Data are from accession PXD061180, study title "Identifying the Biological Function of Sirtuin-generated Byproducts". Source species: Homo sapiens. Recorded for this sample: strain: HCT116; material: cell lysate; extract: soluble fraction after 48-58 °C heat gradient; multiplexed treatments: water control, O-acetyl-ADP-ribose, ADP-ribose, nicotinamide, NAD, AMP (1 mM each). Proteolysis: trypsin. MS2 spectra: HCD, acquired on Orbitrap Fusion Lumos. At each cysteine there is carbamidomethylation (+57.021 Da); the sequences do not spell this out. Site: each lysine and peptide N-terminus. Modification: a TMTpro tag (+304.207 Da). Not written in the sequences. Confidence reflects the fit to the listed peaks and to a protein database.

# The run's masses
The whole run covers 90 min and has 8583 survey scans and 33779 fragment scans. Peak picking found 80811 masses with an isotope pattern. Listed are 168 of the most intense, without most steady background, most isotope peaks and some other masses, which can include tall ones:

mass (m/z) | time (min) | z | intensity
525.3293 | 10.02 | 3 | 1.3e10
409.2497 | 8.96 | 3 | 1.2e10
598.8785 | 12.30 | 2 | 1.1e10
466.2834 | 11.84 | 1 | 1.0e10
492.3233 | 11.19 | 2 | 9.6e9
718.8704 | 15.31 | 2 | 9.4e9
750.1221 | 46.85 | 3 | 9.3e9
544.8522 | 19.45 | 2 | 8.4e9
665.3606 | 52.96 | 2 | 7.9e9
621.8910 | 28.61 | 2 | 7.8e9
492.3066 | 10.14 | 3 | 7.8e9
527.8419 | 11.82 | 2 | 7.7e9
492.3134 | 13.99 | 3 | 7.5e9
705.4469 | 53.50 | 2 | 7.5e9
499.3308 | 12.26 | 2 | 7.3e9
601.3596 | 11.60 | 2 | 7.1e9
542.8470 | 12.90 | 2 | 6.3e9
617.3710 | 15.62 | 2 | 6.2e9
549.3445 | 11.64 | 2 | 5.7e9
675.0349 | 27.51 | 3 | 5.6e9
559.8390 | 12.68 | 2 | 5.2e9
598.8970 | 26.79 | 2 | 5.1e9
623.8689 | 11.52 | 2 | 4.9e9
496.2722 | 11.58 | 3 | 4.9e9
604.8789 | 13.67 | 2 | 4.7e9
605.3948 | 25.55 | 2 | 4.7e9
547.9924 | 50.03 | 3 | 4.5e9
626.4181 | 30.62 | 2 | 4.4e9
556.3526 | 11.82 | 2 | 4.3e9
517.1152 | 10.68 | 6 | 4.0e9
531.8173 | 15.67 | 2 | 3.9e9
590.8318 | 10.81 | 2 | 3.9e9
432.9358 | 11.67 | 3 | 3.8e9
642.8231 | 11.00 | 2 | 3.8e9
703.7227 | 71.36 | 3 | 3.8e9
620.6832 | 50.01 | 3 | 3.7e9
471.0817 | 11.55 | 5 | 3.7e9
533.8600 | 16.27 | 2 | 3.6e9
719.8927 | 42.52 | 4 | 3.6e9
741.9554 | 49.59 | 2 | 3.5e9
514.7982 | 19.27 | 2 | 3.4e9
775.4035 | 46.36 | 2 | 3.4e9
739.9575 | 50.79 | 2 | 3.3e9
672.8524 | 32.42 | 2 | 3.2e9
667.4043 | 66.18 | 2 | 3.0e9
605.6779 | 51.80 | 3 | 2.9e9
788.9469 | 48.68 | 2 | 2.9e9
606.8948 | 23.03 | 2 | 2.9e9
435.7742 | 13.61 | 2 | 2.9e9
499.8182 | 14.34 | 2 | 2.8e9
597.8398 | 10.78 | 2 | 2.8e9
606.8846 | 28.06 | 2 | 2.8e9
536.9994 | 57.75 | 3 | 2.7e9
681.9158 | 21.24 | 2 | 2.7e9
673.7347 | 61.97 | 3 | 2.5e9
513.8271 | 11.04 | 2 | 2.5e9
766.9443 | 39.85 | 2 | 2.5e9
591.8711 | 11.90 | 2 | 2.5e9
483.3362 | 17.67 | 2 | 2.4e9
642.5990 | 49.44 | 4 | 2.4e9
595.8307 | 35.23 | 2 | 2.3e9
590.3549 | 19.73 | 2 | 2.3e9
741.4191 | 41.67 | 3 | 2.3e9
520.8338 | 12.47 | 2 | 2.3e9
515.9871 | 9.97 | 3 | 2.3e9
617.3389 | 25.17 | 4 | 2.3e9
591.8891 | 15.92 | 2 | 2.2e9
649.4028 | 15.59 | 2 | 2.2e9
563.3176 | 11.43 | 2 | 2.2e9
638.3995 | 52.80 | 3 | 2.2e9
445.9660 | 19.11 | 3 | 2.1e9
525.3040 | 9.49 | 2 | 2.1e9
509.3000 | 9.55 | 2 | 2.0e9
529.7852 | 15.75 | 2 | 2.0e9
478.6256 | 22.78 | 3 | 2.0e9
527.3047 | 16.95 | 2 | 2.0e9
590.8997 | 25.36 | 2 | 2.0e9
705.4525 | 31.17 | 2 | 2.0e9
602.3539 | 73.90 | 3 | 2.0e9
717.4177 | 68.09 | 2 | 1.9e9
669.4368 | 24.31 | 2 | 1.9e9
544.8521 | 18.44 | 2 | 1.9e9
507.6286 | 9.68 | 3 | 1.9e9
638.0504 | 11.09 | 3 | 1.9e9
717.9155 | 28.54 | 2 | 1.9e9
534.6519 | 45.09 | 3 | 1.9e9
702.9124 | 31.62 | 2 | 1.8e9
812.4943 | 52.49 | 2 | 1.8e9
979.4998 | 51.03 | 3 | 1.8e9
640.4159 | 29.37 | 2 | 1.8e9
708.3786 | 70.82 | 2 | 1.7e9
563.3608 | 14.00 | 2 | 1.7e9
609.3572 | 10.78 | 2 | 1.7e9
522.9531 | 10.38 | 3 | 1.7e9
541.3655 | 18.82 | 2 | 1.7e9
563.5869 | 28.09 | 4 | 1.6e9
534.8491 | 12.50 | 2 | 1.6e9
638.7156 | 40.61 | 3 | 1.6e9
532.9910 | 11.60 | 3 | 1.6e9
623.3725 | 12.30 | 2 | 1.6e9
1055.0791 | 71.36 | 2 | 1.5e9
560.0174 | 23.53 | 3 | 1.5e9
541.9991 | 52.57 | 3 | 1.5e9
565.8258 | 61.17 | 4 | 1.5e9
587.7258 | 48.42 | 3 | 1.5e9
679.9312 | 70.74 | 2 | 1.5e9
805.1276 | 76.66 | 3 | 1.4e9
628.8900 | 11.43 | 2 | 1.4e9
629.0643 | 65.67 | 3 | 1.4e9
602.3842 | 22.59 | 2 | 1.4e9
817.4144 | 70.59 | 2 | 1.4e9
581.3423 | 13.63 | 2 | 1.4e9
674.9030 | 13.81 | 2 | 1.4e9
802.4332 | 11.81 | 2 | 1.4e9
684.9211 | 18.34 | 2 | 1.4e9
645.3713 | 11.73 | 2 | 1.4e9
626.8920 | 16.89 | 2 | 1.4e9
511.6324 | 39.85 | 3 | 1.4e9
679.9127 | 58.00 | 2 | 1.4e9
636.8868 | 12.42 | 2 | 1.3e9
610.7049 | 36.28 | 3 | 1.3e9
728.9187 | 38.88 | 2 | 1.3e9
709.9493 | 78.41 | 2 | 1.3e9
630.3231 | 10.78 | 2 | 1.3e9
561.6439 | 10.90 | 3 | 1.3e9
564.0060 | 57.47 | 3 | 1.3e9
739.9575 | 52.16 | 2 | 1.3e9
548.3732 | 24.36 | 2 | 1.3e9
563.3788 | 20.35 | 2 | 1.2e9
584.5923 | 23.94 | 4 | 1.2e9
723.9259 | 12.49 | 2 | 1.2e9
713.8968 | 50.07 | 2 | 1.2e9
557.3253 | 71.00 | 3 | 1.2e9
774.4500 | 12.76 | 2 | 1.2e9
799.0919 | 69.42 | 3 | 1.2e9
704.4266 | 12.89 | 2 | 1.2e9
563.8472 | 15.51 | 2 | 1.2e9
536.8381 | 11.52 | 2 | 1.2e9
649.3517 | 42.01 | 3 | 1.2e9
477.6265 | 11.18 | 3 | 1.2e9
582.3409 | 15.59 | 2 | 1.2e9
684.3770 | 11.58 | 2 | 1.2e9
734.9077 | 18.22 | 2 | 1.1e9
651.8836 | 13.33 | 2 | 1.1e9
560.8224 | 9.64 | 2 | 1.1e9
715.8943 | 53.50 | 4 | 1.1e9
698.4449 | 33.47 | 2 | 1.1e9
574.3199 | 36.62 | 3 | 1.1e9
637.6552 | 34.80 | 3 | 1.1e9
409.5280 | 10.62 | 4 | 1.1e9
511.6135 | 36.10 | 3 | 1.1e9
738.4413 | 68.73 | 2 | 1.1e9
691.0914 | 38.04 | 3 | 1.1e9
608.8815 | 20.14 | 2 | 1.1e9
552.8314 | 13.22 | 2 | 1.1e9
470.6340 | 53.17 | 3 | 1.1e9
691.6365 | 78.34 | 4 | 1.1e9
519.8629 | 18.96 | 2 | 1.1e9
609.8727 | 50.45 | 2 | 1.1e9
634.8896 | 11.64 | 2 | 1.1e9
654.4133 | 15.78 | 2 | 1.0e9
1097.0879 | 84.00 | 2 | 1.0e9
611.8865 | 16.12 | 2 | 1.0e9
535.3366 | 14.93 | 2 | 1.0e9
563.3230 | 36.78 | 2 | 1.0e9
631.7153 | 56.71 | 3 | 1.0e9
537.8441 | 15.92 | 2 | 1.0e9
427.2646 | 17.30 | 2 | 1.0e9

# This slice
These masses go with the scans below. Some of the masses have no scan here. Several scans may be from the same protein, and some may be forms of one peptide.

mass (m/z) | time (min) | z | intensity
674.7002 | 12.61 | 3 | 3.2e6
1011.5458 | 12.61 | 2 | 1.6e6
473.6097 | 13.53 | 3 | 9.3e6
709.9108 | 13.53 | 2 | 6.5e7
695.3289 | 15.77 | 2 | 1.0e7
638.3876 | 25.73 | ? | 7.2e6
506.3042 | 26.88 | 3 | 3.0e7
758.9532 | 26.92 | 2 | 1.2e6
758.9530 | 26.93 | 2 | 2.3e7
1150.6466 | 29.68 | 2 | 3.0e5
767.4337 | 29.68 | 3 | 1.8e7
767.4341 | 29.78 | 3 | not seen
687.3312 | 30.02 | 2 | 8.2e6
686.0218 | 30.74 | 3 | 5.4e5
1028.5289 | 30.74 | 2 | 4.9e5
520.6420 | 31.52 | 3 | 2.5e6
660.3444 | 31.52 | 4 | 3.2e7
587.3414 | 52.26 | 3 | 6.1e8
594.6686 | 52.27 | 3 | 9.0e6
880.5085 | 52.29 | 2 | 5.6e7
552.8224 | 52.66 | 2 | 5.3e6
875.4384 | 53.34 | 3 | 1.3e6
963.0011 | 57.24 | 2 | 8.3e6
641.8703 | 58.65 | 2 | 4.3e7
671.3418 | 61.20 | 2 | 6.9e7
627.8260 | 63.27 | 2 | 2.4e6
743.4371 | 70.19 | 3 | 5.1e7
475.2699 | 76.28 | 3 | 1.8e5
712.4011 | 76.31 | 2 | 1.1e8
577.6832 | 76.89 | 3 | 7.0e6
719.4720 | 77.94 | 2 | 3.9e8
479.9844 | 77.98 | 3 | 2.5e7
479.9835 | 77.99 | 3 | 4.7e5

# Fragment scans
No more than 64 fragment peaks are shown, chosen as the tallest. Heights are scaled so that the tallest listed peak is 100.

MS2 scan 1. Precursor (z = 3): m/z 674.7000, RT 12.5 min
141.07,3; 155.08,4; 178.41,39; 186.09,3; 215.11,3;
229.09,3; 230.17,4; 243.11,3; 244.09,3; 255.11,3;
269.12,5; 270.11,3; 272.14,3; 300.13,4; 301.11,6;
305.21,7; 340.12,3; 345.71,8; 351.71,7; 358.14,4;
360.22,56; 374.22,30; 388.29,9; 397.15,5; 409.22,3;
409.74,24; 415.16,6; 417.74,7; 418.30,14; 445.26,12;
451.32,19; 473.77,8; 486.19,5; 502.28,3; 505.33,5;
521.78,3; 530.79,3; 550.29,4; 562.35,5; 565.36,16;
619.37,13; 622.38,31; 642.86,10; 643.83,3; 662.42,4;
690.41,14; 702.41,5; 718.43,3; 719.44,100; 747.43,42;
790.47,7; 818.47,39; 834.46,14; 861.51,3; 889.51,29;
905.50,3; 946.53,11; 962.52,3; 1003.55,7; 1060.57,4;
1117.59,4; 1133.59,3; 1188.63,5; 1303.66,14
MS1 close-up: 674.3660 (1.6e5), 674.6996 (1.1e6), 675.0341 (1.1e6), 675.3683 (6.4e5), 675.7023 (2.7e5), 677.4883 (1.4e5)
Potential peptides:
  LSGGAGAAGGGGADPGNK, 0.99
From: Transcriptional repressor protein YY1 (YY1, P25490)
Ions assigned: 155.08: PG internal, 186.09: GGA internal, 229.09: GGGG internal, 243.11: GGAG internal, 244.09: GAD internal, 269.12: PGN internal, 270.11: DPG internal, 301.11: GGAD internal, 305.21: cleaved tag, 351.71: y4-NH3²⁺, 360.22: y4²⁺, 409.22: y5-NH3²⁺, 417.74: y5²⁺, 418.30: b1, 451.32: y1, 505.33: b2, 562.35: b3, 565.36: y2, 619.37: b4, 622.38: y3, 662.42: a5, 690.41: b5, 702.41: y4-NH3, 719.44: y4, 747.43: b6, 790.47: a7, 818.47: b7, 834.46: y5, 861.51: a8, 889.51: b8, 905.50: y6, 946.53: b9, 962.52: y7, 1003.55: b10, 1060.57: b11, 1117.59: b12, 1133.59: y10, 1188.63: b13, 1303.66: b14

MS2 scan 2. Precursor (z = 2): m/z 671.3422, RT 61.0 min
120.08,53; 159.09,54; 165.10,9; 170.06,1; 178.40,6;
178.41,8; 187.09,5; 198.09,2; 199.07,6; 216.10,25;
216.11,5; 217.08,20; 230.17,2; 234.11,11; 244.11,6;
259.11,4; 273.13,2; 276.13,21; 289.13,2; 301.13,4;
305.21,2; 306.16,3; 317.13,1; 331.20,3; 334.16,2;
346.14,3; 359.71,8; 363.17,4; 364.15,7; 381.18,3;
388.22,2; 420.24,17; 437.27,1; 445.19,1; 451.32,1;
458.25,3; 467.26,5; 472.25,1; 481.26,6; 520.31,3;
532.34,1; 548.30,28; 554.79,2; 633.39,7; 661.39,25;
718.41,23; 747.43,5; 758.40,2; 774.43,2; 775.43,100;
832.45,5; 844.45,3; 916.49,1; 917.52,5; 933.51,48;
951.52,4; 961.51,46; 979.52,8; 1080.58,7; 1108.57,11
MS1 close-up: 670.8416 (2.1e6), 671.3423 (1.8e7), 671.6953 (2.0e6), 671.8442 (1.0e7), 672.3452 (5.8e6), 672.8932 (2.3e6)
Potential peptides:
  DQLGGWFQS, 0.99
From: Isoleucine--tRNA ligase, mitochondrial (IARS2, Q9NSE4)
Ions assigned: 120.08: imm(F), 159.09: imm(W), 216.10: y2-H2O, 216.11: GW-CO internal, 217.08: y2-NH3, 234.11: y2, 244.11: GW internal, 276.13: FQ internal, 301.13: GGW internal, 305.21: cleaved tag, 306.16: WF-CO internal, 334.16: WF internal, 363.17: y3-H2O, 364.15: y3-NH3, 381.18: y3, 420.24: b1, 520.31: a2, 548.30: b2, 633.39: a3, 661.39: b3, 718.41: b4, 747.43: a5, 758.40: b5-NH3, 775.43: b5, 933.51: a6, 961.51: b6, 1080.58: a7, 1108.57: b7

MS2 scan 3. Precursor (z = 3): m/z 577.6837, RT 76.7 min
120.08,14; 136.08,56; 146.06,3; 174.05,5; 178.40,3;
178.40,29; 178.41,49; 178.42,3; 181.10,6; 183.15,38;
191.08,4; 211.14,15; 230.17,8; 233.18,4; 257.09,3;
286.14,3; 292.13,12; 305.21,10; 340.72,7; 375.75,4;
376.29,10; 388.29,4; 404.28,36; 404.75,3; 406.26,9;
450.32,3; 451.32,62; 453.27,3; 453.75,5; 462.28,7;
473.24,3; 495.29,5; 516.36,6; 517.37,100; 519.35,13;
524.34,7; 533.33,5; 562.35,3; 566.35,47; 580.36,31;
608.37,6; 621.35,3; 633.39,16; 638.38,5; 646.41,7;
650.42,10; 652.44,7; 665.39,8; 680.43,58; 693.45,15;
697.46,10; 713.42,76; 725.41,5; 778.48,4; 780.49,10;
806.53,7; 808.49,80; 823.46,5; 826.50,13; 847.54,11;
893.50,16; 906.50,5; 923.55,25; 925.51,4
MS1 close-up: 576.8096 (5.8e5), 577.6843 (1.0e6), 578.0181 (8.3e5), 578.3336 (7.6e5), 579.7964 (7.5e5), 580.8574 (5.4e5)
Potential peptides: none found

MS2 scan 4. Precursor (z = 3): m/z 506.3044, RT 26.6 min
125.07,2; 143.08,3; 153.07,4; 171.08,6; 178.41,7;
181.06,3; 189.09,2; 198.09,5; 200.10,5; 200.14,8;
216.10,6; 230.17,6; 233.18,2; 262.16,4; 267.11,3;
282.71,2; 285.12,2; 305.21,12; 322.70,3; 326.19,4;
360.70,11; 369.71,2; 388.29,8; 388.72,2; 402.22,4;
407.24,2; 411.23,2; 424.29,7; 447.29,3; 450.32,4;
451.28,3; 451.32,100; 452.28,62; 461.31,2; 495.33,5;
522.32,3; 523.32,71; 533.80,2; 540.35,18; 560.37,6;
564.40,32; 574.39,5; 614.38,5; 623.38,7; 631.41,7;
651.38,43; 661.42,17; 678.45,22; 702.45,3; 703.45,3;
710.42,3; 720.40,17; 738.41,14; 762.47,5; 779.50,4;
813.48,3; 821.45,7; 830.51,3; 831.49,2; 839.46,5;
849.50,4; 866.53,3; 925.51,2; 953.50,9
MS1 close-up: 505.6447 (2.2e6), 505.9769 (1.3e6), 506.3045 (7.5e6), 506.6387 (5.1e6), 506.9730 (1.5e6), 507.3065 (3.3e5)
Potential peptides:
  FAQSTNLK, 0.99
From: Transcriptional repressor protein YY1 (YY1, P25490) (or a close relative)
Ions assigned: 171.08: ST-H2O internal, 189.09: ST internal, 198.09: QS-H2O internal, 200.10: AQ internal, 216.10: QS internal, 282.71: y2²⁺, 305.21: cleaved tag, 424.29: a1, 451.32: y1, 452.28: b1, 495.33: a2, 523.32: b2, 564.40: y2, 623.38: a3, 651.38: b3, 661.42: y3-NH3, 678.45: y3, 710.42: a4, 720.40: b4-H2O, 738.41: b4, 762.47: y4-NH3, 779.50: y4, 821.45: b5-H2O, 839.46: b5, 849.50: y5-NH3, 866.53: y5, 925.51: a6, 953.50: b6

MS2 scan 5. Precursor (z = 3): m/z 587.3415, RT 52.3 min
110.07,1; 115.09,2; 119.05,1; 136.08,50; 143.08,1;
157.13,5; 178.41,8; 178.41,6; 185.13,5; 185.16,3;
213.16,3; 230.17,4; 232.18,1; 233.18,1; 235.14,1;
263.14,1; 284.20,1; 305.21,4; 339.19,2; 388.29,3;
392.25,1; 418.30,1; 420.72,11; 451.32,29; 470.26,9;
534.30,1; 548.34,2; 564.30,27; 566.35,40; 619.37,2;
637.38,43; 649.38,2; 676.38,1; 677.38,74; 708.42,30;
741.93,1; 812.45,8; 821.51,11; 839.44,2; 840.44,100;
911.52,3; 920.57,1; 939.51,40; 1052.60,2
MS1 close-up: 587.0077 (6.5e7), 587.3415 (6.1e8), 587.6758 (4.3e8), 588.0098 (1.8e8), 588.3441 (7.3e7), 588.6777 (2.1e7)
Potential peptides:
  SGDLYVLAADK, 0.99
From: Isoleucine--tRNA ligase, mitochondrial (IARS2, Q9NSE4)
Ions assigned: 115.09: AA-CO internal, 136.08: imm(Y), 143.08: AA internal, 157.13: LA-CO internal, 185.13: LA internal, 185.16: VL-CO internal, 213.16: VL internal, 235.14: YV-CO internal, 263.14: YV internal, 284.20: VLA internal, 305.21: cleaved tag, 392.25: b1, 451.32: y1, 548.34: y2-H2O, 564.30: b3, 566.35: y2, 619.37: y3-H2O, 637.38: y3, 649.38: a4, 676.38: y10-NH3²⁺, 677.38: b4, 708.42: y4, 812.45: a5, 821.51: y5, 840.44: b5, 911.52: a6, 920.57: y6, 939.51: b6, 1052.60: b7

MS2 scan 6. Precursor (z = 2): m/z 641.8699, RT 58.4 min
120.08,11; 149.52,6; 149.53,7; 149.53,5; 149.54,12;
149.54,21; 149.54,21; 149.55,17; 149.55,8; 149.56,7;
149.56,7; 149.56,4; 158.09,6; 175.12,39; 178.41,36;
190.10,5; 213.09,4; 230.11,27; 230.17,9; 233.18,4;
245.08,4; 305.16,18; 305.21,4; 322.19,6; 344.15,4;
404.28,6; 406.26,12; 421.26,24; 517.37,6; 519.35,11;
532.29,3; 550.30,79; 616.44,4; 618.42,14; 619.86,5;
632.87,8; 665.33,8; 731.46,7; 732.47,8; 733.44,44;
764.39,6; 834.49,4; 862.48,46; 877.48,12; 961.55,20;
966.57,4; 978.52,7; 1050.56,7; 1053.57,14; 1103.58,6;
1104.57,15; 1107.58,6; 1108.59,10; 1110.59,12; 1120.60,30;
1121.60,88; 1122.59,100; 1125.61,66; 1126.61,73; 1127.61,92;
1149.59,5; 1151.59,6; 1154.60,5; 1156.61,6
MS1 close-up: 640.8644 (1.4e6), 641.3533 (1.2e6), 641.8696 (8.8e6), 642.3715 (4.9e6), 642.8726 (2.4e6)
Potential peptides:
  TLVDEVFR, 0.99
From: Replication protein A 32 kDa subunit (RPA2, P15927)
Ions assigned: 120.08: imm(F), 158.09: y1-NH3, 175.12: y1, 305.16: y2-NH3, 305.21: cleaved tag, 322.19: y2, 344.15: VDE internal, 406.26: b1, 421.26: y3, 519.35: b2, 532.29: y4-H2O, 550.30: y4, 618.42: b3, 632.87: precursor-H2O²⁺, 665.33: y5, 733.44: b4, 764.39: y6, 834.49: a5, 862.48: b5, 877.48: y7, 961.55: b6

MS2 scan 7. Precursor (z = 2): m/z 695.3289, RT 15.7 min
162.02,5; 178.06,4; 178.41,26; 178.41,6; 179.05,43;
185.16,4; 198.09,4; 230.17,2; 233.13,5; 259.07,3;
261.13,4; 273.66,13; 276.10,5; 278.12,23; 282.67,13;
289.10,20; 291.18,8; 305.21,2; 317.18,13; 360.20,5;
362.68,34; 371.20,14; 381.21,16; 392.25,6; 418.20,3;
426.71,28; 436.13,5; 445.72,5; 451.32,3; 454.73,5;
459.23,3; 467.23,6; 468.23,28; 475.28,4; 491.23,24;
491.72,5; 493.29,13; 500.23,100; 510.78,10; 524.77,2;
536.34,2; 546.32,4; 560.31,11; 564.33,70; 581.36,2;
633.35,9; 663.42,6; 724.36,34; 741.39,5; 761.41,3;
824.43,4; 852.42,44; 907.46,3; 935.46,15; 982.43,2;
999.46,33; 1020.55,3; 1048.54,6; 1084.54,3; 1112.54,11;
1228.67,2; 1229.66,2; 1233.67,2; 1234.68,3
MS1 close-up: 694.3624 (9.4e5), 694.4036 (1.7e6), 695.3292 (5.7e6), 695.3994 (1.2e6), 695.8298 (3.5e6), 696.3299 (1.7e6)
Potential peptides:
  STACQM[Oxidation]LVC, 0.99
From: Importin-5 (IPO5, O00410)
Ions assigned: 179.05: y1, 278.12: y2, 305.21: cleaved tag, 360.20: M[Oxidation]LV internal, 392.25: b1, 436.13: CQM[Oxidation] internal, 475.28: b2-H2O, 493.29: b2, 536.34: a3, 546.32: b3-H2O, 564.33: b3, 724.36: b4, 824.43: a5, 852.42: b5, 935.46: b6-CH4SO, 982.43: b6-NH3, 999.46: b6, 1048.54: b7-CH4SO, 1084.54: a7, 1112.54: b7

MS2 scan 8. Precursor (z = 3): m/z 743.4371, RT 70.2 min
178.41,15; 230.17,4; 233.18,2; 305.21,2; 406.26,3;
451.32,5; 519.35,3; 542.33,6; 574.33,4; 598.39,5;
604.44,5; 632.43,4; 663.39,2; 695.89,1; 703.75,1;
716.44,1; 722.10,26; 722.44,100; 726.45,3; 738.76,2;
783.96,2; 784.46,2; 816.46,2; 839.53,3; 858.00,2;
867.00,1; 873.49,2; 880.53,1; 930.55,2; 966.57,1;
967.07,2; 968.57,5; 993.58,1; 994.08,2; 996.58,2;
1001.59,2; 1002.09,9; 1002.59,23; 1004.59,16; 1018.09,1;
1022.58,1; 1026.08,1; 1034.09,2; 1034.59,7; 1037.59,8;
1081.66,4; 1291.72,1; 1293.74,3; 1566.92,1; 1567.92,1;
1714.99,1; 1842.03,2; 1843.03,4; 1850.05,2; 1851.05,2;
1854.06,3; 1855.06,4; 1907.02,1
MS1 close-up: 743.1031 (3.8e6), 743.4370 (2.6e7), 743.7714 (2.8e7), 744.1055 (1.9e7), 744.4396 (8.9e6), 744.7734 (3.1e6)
Potential peptides:
  TLIM[Oxidation]RPDLELQFK, 0.90
From: Zinc finger MIZ domain-containing protein 2 (ZMIZ2, Q8NF64)
Ions assigned: 305.21: cleaved tag, 406.26: b1, 451.32: y1, 519.35: b2, 574.33: b7²⁺, 598.39: y2, 604.44: a3, 632.43: b3, 722.10: precursor-CH4SO³⁺, 726.45: y3, 839.53: y4, 968.57: y5, 1081.66: y6, 1293.74: y8, 1566.92: b11-CH4SO, 1567.92: b11-CH4SO+i

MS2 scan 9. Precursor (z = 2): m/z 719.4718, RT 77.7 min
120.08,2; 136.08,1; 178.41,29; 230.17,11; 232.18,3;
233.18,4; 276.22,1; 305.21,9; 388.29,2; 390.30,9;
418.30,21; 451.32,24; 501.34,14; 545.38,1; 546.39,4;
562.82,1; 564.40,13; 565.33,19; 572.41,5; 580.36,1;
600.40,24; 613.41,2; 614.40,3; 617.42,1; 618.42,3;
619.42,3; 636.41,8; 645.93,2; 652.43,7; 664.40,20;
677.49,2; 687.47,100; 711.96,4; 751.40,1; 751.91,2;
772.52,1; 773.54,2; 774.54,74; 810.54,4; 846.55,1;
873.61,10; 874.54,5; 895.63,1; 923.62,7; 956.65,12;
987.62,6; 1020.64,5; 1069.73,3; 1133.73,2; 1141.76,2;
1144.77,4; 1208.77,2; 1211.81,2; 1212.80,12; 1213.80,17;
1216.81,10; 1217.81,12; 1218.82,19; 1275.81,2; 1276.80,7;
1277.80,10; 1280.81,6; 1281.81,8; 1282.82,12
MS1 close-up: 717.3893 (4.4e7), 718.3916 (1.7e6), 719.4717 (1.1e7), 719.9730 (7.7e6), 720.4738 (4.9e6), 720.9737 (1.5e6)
Potential peptides:
  LM[Oxidation]VPLLK, 0.99
From: Importin-5 (IPO5, O00410) (or a close relative)
Ions assigned: 305.21: cleaved tag, 390.30: a1, 418.30: b1, 451.32: y1, 501.34: b2-CH4SO, 546.39: y2-H2O, 564.40: y2, 565.33: b2, 600.40: b3-CH4SO, 636.41: a3, 664.40: b3, 677.49: y3, 687.47: precursor-CH4SO²⁺, 774.54: y4, 810.54: b5-CH4SO, 846.55: a5, 873.61: y5, 874.54: b5, 923.62: b6-CH4SO, 956.65: y6-CH4SO, 987.62: b6, 1020.64: y6

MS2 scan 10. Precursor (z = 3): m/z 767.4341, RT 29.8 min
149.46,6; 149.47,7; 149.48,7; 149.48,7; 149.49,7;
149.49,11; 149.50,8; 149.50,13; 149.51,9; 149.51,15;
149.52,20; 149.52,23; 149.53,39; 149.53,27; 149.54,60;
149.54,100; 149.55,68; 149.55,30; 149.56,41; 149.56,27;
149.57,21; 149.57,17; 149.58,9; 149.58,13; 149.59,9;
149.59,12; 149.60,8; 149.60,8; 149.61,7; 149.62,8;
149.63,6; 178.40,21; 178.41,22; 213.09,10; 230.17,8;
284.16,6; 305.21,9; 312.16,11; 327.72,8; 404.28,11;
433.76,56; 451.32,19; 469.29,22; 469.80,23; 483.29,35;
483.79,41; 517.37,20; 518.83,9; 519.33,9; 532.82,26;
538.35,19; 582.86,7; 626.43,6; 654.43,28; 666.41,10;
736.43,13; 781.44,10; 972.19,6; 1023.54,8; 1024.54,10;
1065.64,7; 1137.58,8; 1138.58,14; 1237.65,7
Potential peptides:
  VIHPDVVVNGGQDQSK, 0.99
From: Isoleucine--tRNA ligase, mitochondrial (IARS2, Q9NSE4)
Ions assigned: 305.21: cleaved tag, 312.16: PDV internal, 327.72: b3²⁺, 404.28: b1, 433.76: b5²⁺, 451.32: y1, 483.29: b6²⁺, 483.79: b6²⁺+i, 517.37: b2, 532.82: b7²⁺, 538.35: y2, 626.43: a3, 654.43: b3, 666.41: y3, 781.44: y4, 1023.54: y7, 1137.58: y8

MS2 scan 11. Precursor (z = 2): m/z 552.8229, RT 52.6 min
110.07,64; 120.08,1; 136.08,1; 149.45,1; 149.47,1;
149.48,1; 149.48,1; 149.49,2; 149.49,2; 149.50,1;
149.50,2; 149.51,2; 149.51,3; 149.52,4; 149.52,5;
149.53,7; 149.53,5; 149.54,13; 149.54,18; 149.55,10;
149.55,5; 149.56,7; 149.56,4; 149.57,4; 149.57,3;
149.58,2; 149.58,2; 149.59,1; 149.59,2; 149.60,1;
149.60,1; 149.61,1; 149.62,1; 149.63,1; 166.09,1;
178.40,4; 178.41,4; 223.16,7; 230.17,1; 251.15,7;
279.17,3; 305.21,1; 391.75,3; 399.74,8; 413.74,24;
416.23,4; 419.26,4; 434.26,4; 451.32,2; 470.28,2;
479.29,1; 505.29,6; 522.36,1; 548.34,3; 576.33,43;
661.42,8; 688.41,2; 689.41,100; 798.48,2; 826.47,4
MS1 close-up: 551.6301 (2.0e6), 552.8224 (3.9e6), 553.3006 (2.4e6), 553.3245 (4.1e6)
Potential peptides:
  EAALHIF, 0.95
From: Importin-5 (IPO5, O00410)
Ions assigned: 110.07: imm(H), 120.08: imm(F), 166.09: y1, 223.16: LH-CO internal, 251.15: LH internal, 279.17: y2, 305.21: cleaved tag, 413.74: b5²⁺, 416.23: y3, 434.26: b1, 470.28: b6²⁺, 505.29: b2, 548.34: a3, 576.33: b3, 661.42: a4, 689.41: b4, 798.48: a5, 826.47: b5

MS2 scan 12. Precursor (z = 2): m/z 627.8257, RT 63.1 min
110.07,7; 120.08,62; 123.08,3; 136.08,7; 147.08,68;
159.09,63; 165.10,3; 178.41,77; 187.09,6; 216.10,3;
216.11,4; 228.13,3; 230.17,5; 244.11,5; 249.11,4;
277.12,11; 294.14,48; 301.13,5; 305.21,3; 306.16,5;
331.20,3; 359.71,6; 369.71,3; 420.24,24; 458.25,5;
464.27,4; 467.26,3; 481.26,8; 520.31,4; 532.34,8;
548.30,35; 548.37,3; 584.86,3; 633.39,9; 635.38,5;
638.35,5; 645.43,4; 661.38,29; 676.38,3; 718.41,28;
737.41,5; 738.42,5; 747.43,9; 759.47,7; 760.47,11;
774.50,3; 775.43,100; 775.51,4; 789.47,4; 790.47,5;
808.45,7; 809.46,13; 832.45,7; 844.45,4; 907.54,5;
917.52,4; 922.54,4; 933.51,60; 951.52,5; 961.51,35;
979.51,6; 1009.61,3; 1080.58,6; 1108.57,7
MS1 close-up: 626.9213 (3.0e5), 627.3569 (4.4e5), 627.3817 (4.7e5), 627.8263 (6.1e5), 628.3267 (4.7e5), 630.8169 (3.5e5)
Relative to scan 2, this peptide measures about 87.03 Da lighter. Recurring here: that scan's b1, b2, b3, b4, b5, b6 and b7. Shifted by that mass: that scan's y2 to 147.08 (y1 here), y3 to 294.14 (y2 here).
Potential peptides:
  DQLGGWFQ, 0.99
From: Isoleucine--tRNA ligase, mitochondrial (IARS2, Q9NSE4)
Ions assigned: 120.08: imm(F), 147.08: y1, 159.09: imm(W), 216.11: GW-CO internal, 228.13: LGG internal, 244.11: GW internal, 277.12: y2-NH3, 294.14: y2, 301.13: GGW internal, 305.21: cleaved tag, 420.24: b1, 520.31: a2, 548.30: b2, 633.39: a3, 661.38: b3, 718.41: b4, 747.43: a5, 775.43: b5, 933.51: a6, 961.51: b6, 1080.58: a7, 1108.57: b7

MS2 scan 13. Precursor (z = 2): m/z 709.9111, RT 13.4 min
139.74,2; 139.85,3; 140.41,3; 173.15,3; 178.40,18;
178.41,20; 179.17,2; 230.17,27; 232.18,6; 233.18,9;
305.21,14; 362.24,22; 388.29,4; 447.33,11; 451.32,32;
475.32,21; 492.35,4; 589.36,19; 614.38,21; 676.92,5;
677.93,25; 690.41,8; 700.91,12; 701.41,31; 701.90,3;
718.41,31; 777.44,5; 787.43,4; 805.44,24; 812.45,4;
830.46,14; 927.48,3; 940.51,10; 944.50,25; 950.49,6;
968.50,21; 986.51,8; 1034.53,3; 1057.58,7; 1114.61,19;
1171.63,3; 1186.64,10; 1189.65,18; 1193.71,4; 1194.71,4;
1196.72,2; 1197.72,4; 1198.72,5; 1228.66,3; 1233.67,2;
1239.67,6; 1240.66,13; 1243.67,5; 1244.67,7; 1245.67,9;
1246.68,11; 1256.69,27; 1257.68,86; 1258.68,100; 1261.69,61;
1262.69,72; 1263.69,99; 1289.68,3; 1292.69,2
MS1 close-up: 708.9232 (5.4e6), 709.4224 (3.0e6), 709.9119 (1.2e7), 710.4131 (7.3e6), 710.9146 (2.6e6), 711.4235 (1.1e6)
Potential peptides:
  GINESYK, 0.99
From: Palmitoyl-protein thioesterase 1 (PPT1, P50897)
Ions assigned: 305.21: cleaved tag, 362.24: b1, 447.33: a2, 451.32: y1, 475.32: b2, 589.36: b3, 614.38: y2, 690.41: a4, 700.91: precursor-H2O²⁺, 701.41: y3, 718.41: b4, 777.44: a5, 787.43: b5-H2O, 805.44: b5, 812.45: y4-H2O, 830.46: y4, 927.48: y5-NH3, 940.51: a6, 944.50: y5, 950.49: b6-H2O, 968.50: b6, 1057.58: y6

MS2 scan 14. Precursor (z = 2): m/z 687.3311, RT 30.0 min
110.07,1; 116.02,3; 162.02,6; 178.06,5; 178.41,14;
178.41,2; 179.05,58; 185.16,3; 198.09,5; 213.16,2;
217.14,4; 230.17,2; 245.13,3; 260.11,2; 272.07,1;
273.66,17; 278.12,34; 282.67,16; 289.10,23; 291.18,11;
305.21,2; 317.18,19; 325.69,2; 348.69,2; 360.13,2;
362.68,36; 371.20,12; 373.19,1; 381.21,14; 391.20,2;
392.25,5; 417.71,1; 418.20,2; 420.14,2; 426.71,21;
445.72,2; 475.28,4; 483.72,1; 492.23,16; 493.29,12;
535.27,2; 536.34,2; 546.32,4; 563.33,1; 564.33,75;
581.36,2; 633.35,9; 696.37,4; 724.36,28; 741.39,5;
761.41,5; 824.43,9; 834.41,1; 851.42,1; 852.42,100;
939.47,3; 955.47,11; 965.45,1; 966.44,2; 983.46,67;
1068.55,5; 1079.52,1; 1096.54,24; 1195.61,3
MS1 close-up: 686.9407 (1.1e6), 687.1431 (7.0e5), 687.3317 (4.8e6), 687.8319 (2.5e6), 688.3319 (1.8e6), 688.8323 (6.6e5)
Against scan 7, the neutral mass is about 16.00 Da lighter. Recurring here: scan 7's b1, b2, b3, b4, b5, y1 and y2. Moved by the same mass: scan 7's b6 to 983.46, b7 to 1096.54.
Potential peptides:
  STACQMLVC, 0.99
From: Importin-5 (IPO5, O00410)
Ions assigned: 179.05: y1, 185.16: LV-CO internal, 213.16: LV internal, 217.14: ML-CO internal, 245.13: ML internal, 260.11: y2-H2O, 278.12: y2, 289.10: CQ internal, 305.21: cleaved tag, 360.13: ACQ internal, 373.19: y3-H2O, 391.20: y3, 392.25: b1, 420.14: CQM internal, 475.28: b2-H2O, 493.29: b2, 536.34: a3, 546.32: b3-H2O, 564.33: b3, 696.37: a4, 724.36: b4, 824.43: a5, 834.41: b5-H2O, 852.42: b5, 955.47: a6, 965.45: b6-H2O, 966.44: b6-NH3, 983.46: b6, 1068.55: a7, 1079.52: b7-NH3, 1096.54: b7, 1195.61: b8

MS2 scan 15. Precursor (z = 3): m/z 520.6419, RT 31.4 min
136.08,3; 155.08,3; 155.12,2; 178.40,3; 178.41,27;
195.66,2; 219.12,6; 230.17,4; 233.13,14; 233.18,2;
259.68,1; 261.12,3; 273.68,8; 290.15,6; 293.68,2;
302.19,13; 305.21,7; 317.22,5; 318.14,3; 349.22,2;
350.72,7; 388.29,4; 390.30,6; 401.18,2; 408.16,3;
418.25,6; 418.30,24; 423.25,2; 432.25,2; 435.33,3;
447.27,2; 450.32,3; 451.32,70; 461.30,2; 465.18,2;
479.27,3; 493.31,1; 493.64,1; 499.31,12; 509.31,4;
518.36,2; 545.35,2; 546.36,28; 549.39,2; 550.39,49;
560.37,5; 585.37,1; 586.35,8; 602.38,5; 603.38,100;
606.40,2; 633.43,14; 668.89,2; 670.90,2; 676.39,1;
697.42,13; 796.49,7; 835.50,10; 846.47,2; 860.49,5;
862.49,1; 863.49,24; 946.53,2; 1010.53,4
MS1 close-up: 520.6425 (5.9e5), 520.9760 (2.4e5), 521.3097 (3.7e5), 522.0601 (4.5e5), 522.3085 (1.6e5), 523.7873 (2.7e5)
Potential peptides:
  LQGPYM[Oxidation]VK, 0.99
From: Elongator complex protein 3 (ELP3, Q9H9T3)
Ions assigned: 136.08: imm(Y), 155.08: GP internal, 233.13: PY-CO internal, 261.12: PY internal, 305.21: cleaved tag, 317.22: y3-CH4SO²⁺, 318.14: GPY internal, 349.22: y3²⁺, 390.30: a1, 408.16: PYM[Oxidation] internal, 418.30: b1, 447.27: y5-CH4SO²⁺, 451.32: y1, 465.18: GPYM[Oxidation] internal, 479.27: y5²⁺, 499.31: precursor-CH4SO³⁺, 518.36: a2, 546.36: b2, 550.39: y2, 585.37: b3-H2O, 586.35: b3-NH3, 603.38: b3, 633.43: y3-CH4SO, 697.42: y3, 796.49: y4-CH4SO, 835.50: a5, 846.47: b5-NH3, 860.49: y4, 863.49: b5, 946.53: b6-CH4SO, 1010.53: b6

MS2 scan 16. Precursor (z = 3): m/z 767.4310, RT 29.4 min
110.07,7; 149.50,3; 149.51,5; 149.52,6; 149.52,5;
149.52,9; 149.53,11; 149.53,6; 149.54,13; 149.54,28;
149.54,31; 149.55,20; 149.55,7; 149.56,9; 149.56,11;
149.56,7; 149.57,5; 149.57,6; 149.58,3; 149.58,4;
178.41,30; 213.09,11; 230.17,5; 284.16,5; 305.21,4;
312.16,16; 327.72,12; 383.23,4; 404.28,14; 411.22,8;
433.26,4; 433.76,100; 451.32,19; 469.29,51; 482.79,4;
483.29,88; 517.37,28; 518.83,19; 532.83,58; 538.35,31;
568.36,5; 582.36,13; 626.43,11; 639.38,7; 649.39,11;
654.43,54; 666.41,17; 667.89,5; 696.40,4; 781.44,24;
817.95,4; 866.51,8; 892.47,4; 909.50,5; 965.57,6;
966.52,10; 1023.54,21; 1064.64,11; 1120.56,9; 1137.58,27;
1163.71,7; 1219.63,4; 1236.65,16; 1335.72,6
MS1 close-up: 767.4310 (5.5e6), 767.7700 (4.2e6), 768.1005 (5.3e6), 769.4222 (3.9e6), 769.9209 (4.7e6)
Same precursor as scan 10 and at about the same time. Shared peaks include that scan's b6²⁺, b7²⁺, y1, y2, y3, y4, y7 and y8.
Potential peptides:
  VIHPDVVVNGGQDQSK, 0.99
From: Isoleucine--tRNA ligase, mitochondrial (IARS2, Q9NSE4)
Ions assigned: 110.07: imm(H), 213.09: PD internal, 305.21: cleaved tag, 312.16: PDV internal, 327.72: b3²⁺, 404.28: b1, 411.22: PDVV internal, 433.76: b5²⁺, 451.32: y1, 483.29: b6²⁺, 517.37: b2, 532.83: b7²⁺, 538.35: y2, 582.36: b8²⁺, 626.43: a3, 639.38: b9²⁺, 649.39: y3-NH3, 654.43: b3, 666.41: y3, 667.89: b10²⁺, 696.40: b11²⁺, 781.44: y4, 817.95: b13²⁺, 866.51: b5, 892.47: y14²⁺, 909.50: y5, 965.57: b6, 966.52: y6, 1023.54: y7, 1064.64: b7, 1120.56: y8-NH3, 1137.58: y8, 1163.71: b8, 1219.63: y9-NH3, 1236.65: y9, 1335.72: y10

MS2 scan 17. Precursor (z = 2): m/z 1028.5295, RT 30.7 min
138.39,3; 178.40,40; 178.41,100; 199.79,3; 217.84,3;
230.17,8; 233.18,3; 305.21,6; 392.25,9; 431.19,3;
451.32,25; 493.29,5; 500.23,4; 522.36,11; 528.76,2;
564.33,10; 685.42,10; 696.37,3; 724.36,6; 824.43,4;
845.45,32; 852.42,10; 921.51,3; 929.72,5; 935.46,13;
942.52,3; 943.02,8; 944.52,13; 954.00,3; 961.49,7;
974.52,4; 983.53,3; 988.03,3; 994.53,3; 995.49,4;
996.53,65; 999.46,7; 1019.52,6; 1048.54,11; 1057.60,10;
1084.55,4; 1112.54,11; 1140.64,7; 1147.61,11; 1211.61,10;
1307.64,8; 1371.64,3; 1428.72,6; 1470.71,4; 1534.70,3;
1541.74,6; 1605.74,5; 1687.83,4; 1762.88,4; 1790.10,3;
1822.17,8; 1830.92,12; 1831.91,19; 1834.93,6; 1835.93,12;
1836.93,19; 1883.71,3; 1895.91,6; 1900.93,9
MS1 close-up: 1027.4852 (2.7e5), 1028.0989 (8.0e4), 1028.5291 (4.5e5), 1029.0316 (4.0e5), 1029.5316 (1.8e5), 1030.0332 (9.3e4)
Relative to scan 7, this peptide measures about 666.40 Da heavier. Shared peaks include scan 7's b1, b2, b3, b4, b5, b6 and b7. Shifted by that mass: that scan's y1 to 845.45 (y4 here), y2 to 944.52 (y5 here).
Potential peptides:
  STACQM[Oxidation]LVCYAK, 0.99
From: Importin-5 (IPO5, O00410)
Ions assigned: 305.21: cleaved tag, 392.25: b1, 451.32: y1, 493.29: b2, 522.36: y2, 564.33: b3, 685.42: y3, 696.37: a4, 724.36: b4, 824.43: a5, 845.45: y4, 852.42: b5, 935.46: b6-CH4SO, 944.52: y5, 996.53: precursor-CH4SO²⁺, 999.46: b6, 1019.52: precursor-H2O²⁺, 1048.54: b7-CH4SO, 1057.60: y6, 1084.55: a7, 1112.54: b7, 1140.64: y7-CH4SO, 1147.61: b8-CH4SO, 1211.61: b8, 1307.64: b9-CH4SO, 1371.64: b9, 1428.72: y9-CH4SO, 1470.71: b10-CH4SO, 1534.70: b10, 1541.74: b11-CH4SO, 1605.74: b11

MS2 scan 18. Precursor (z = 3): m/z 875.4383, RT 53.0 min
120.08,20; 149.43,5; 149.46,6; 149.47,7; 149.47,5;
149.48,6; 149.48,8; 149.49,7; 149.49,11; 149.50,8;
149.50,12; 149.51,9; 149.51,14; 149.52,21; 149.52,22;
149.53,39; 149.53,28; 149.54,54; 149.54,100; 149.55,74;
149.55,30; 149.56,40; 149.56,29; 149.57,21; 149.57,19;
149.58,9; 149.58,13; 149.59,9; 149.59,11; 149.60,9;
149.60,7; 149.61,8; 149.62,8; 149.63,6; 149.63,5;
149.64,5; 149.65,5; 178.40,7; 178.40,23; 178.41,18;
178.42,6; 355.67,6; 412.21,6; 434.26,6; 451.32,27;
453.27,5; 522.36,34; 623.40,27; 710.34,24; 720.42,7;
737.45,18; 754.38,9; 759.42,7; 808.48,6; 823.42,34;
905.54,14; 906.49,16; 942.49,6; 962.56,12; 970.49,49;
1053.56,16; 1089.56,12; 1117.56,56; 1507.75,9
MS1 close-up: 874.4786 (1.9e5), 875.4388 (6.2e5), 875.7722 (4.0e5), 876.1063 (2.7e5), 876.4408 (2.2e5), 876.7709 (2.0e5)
Potential peptides:
  EM[Oxidation]ELFFPSSGGCGPANTAK, 0.99
From: Nucleoside diphosphate kinase homolog 7 (NME7, Q9Y5B8)
Ions assigned: 120.08: imm(F), 434.26: b1, 451.32: y1, 453.27: y6²⁺, 522.36: y2, 623.40: y3, 710.34: b3, 720.42: y4-NH3, 737.45: y4, 754.38: y13²⁺, 759.42: b4-CH4SO, 808.48: y5, 823.42: b4, 905.54: y6, 906.49: b5-CH4SO, 942.49: a5, 962.56: y7, 970.49: b5, 1053.56: b6-CH4SO, 1089.56: a6, 1117.56: b6, 1507.75: y13

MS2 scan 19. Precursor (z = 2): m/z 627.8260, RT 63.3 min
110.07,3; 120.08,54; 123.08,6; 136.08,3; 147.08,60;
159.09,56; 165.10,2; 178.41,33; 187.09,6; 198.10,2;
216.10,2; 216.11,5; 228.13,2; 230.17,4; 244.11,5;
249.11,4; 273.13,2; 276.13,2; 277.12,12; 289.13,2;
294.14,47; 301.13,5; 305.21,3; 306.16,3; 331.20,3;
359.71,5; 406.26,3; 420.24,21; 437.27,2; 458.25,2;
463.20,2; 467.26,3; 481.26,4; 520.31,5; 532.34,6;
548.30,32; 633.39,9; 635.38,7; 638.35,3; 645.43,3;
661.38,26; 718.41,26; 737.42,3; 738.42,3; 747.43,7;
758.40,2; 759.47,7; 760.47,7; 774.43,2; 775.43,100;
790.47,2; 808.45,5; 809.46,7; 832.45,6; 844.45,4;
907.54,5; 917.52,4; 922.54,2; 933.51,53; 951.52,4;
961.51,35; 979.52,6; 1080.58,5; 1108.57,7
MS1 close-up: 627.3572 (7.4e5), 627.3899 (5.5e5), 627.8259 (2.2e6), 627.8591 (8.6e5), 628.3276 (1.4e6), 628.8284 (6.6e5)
The same precursor as scan 12 and at about the same time. Shared peaks include that scan's b2, b3, b4, b5, b6, b7, y1 and y2.
Potential peptides:
  DQLGGWFQ, 0.99
From: Isoleucine--tRNA ligase, mitochondrial (IARS2, Q9NSE4)
Ions assigned: 120.08: imm(F), 147.08: y1, 159.09: imm(W), 216.11: GW-CO internal, 228.13: LGG internal, 244.11: GW internal, 276.13: y2-H2O, 277.12: y2-NH3, 294.14: y2, 301.13: GGW internal, 305.21: cleaved tag, 420.24: b1, 463.20: y3-NH3, 520.31: a2, 548.30: b2, 633.39: a3, 661.38: b3, 718.41: b4, 747.43: a5, 758.40: b5-NH3, 775.43: b5, 933.51: a6, 961.51: b6, 1080.58: a7, 1108.57: b7

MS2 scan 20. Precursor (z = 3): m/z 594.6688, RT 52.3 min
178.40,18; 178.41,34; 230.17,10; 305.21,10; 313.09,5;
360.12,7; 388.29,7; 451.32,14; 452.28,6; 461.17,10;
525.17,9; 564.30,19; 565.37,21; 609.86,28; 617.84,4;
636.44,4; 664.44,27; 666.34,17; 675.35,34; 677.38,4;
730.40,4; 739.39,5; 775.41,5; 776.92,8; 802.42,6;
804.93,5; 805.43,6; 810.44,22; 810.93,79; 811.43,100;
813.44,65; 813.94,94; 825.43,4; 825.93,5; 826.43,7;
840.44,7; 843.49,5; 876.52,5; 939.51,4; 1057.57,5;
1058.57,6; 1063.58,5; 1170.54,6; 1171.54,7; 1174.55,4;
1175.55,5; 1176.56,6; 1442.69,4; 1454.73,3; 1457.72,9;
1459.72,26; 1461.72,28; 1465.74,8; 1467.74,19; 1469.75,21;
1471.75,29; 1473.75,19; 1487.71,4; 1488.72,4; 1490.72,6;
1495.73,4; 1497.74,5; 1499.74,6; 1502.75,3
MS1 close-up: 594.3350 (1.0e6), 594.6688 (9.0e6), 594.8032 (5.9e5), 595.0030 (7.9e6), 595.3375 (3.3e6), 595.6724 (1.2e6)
Potential peptides:
  SGDLYVLAADK plus a sodium ion in place of a proton (+21.982 Da), site not determined, 0.40
From: Isoleucine--tRNA ligase, mitochondrial (IARS2, Q9NSE4), if the peptide is right
Ions assigned: 305.21: cleaved tag, 451.32: y1, 564.30: b3, 609.86: y8²⁺, 677.38: b4, 730.40: y4, 840.44: b5, 843.49: y5, 939.51: b6

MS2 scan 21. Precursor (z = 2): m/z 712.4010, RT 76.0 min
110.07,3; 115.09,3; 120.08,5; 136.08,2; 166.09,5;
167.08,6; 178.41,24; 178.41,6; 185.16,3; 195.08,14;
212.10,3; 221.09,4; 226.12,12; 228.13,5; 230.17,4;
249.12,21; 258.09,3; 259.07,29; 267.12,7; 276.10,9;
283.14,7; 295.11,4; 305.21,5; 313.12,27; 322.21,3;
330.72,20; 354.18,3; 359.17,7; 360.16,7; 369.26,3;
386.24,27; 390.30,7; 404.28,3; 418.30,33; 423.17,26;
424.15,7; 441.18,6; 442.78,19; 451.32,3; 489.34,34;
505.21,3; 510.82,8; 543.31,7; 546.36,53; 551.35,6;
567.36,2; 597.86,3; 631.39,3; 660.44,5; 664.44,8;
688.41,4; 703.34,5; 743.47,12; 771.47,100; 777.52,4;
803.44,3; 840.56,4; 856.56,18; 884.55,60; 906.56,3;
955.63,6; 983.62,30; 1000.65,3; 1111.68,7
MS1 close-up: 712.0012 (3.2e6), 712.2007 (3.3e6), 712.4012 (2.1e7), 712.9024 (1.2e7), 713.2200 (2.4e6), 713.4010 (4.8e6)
Potential peptides:
  LAGPQLVQM[Oxidation]F, 0.99
From: 26S proteasome regulatory subunit 6A (PSMC3, P17980)
Ions assigned: 120.08: imm(F), 166.09: y1, 226.12: PQ internal, 228.13: VQ internal, 249.12: y2-CH4SO, 276.10: QM[Oxidation] internal, 283.14: GPQ internal, 295.11: y2-H2O, 305.21: cleaved tag, 313.12: y2, 354.18: AGPQ internal, 390.30: a1, 418.30: b1, 423.17: y3-H2O, 424.15: y3-NH3, 441.18: y3, 489.34: b2, 546.36: b3, 743.47: a5, 771.47: b5, 856.56: a6, 884.55: b6, 955.63: a7, 983.62: b7, 1111.68: b8

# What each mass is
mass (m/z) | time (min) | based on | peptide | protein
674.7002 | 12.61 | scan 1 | LSGGAGAAGGGGADPGNK | YY1
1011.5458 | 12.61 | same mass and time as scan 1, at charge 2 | LSGGAGAAGGGGADPGNK | YY1
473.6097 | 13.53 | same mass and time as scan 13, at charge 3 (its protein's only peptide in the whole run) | GINESYK | PPT1 (rests on one peptide)
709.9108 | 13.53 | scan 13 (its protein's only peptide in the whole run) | GINESYK | PPT1 (rests on one peptide)
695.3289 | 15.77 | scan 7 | STACQM[Oxidation]LVC | IPO5
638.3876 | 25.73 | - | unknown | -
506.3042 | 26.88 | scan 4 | FAQSTNLK | YY1 (or a close relative)
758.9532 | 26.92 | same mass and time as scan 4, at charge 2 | FAQSTNLK | YY1 (or a close relative)
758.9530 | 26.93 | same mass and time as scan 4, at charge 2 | FAQSTNLK | YY1 (or a close relative)
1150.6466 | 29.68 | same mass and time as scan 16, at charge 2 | VIHPDVVVNGGQDQSK | IARS2
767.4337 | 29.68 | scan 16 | VIHPDVVVNGGQDQSK | IARS2
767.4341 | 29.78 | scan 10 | VIHPDVVVNGGQDQSK | IARS2
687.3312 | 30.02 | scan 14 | STACQMLVC | IPO5
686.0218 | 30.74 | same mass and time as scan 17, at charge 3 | STACQM[Oxidation]LVCYAK | IPO5
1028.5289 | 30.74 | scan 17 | STACQM[Oxidation]LVCYAK | IPO5
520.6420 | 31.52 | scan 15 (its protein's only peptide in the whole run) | LQGPYM[Oxidation]VK | ELP3 (rests on one peptide)
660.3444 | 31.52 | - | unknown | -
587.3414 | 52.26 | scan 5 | SGDLYVLAADK | IARS2
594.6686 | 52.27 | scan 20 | SGDLYVLAADK and a sodium ion in place of a proton (+21.982 Da), position not fixed by the fragments (only a guess) | IARS2, if the peptide is right
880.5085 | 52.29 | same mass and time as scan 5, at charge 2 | SGDLYVLAADK | IARS2
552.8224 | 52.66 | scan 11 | EAALHIF | IPO5
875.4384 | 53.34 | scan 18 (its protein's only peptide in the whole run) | EM[Oxidation]ELFFPSSGGCGPANTAK | NME7 (rests on one peptide)
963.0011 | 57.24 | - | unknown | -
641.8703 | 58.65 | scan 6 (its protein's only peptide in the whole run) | TLVDEVFR | RPA2 (rests on one peptide)
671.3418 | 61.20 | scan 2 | DQLGGWFQS | IARS2
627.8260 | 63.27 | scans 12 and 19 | DQLGGWFQ | IARS2
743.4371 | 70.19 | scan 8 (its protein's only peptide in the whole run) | TLIM[Oxidation]RPDLELQFK | ZMIZ2 (rests on one peptide)
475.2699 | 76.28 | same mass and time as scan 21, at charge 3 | LAGPQLVQM[Oxidation]F | PSMC3
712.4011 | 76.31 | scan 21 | LAGPQLVQM[Oxidation]F | PSMC3
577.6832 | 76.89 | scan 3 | unknown | -
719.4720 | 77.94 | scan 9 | LM[Oxidation]VPLLK | IPO5 (or a close relative)
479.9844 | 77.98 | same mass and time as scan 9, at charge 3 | LM[Oxidation]VPLLK | IPO5 (or a close relative)
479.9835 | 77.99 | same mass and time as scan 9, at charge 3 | LM[Oxidation]VPLLK | IPO5 (or a close relative)

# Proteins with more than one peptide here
- Scans 1 and 4: 2 peptides of Transcriptional repressor protein YY1 (YY1, P25490). These scans cover residues 186-203 and 394-401 of its 414 residues. 1 of the peptides could also come from a close relative.
- Scans 2, 5, 10, 12, 16 and 19: 4 peptides of Isoleucine--tRNA ligase, mitochondrial (IARS2, Q9NSE4). These scans cover residues 326-336, 626-634 and 672-687 of its 1012 residues. Scan 20 may belong here too.
- Scans 7, 9, 11, 14 and 17: 4 peptides of Importin-5 (IPO5, O00410). These scans cover residues 149-155, 679-690 and 706-712 of its 1097 residues. 1 of the peptides could also come from a close relative.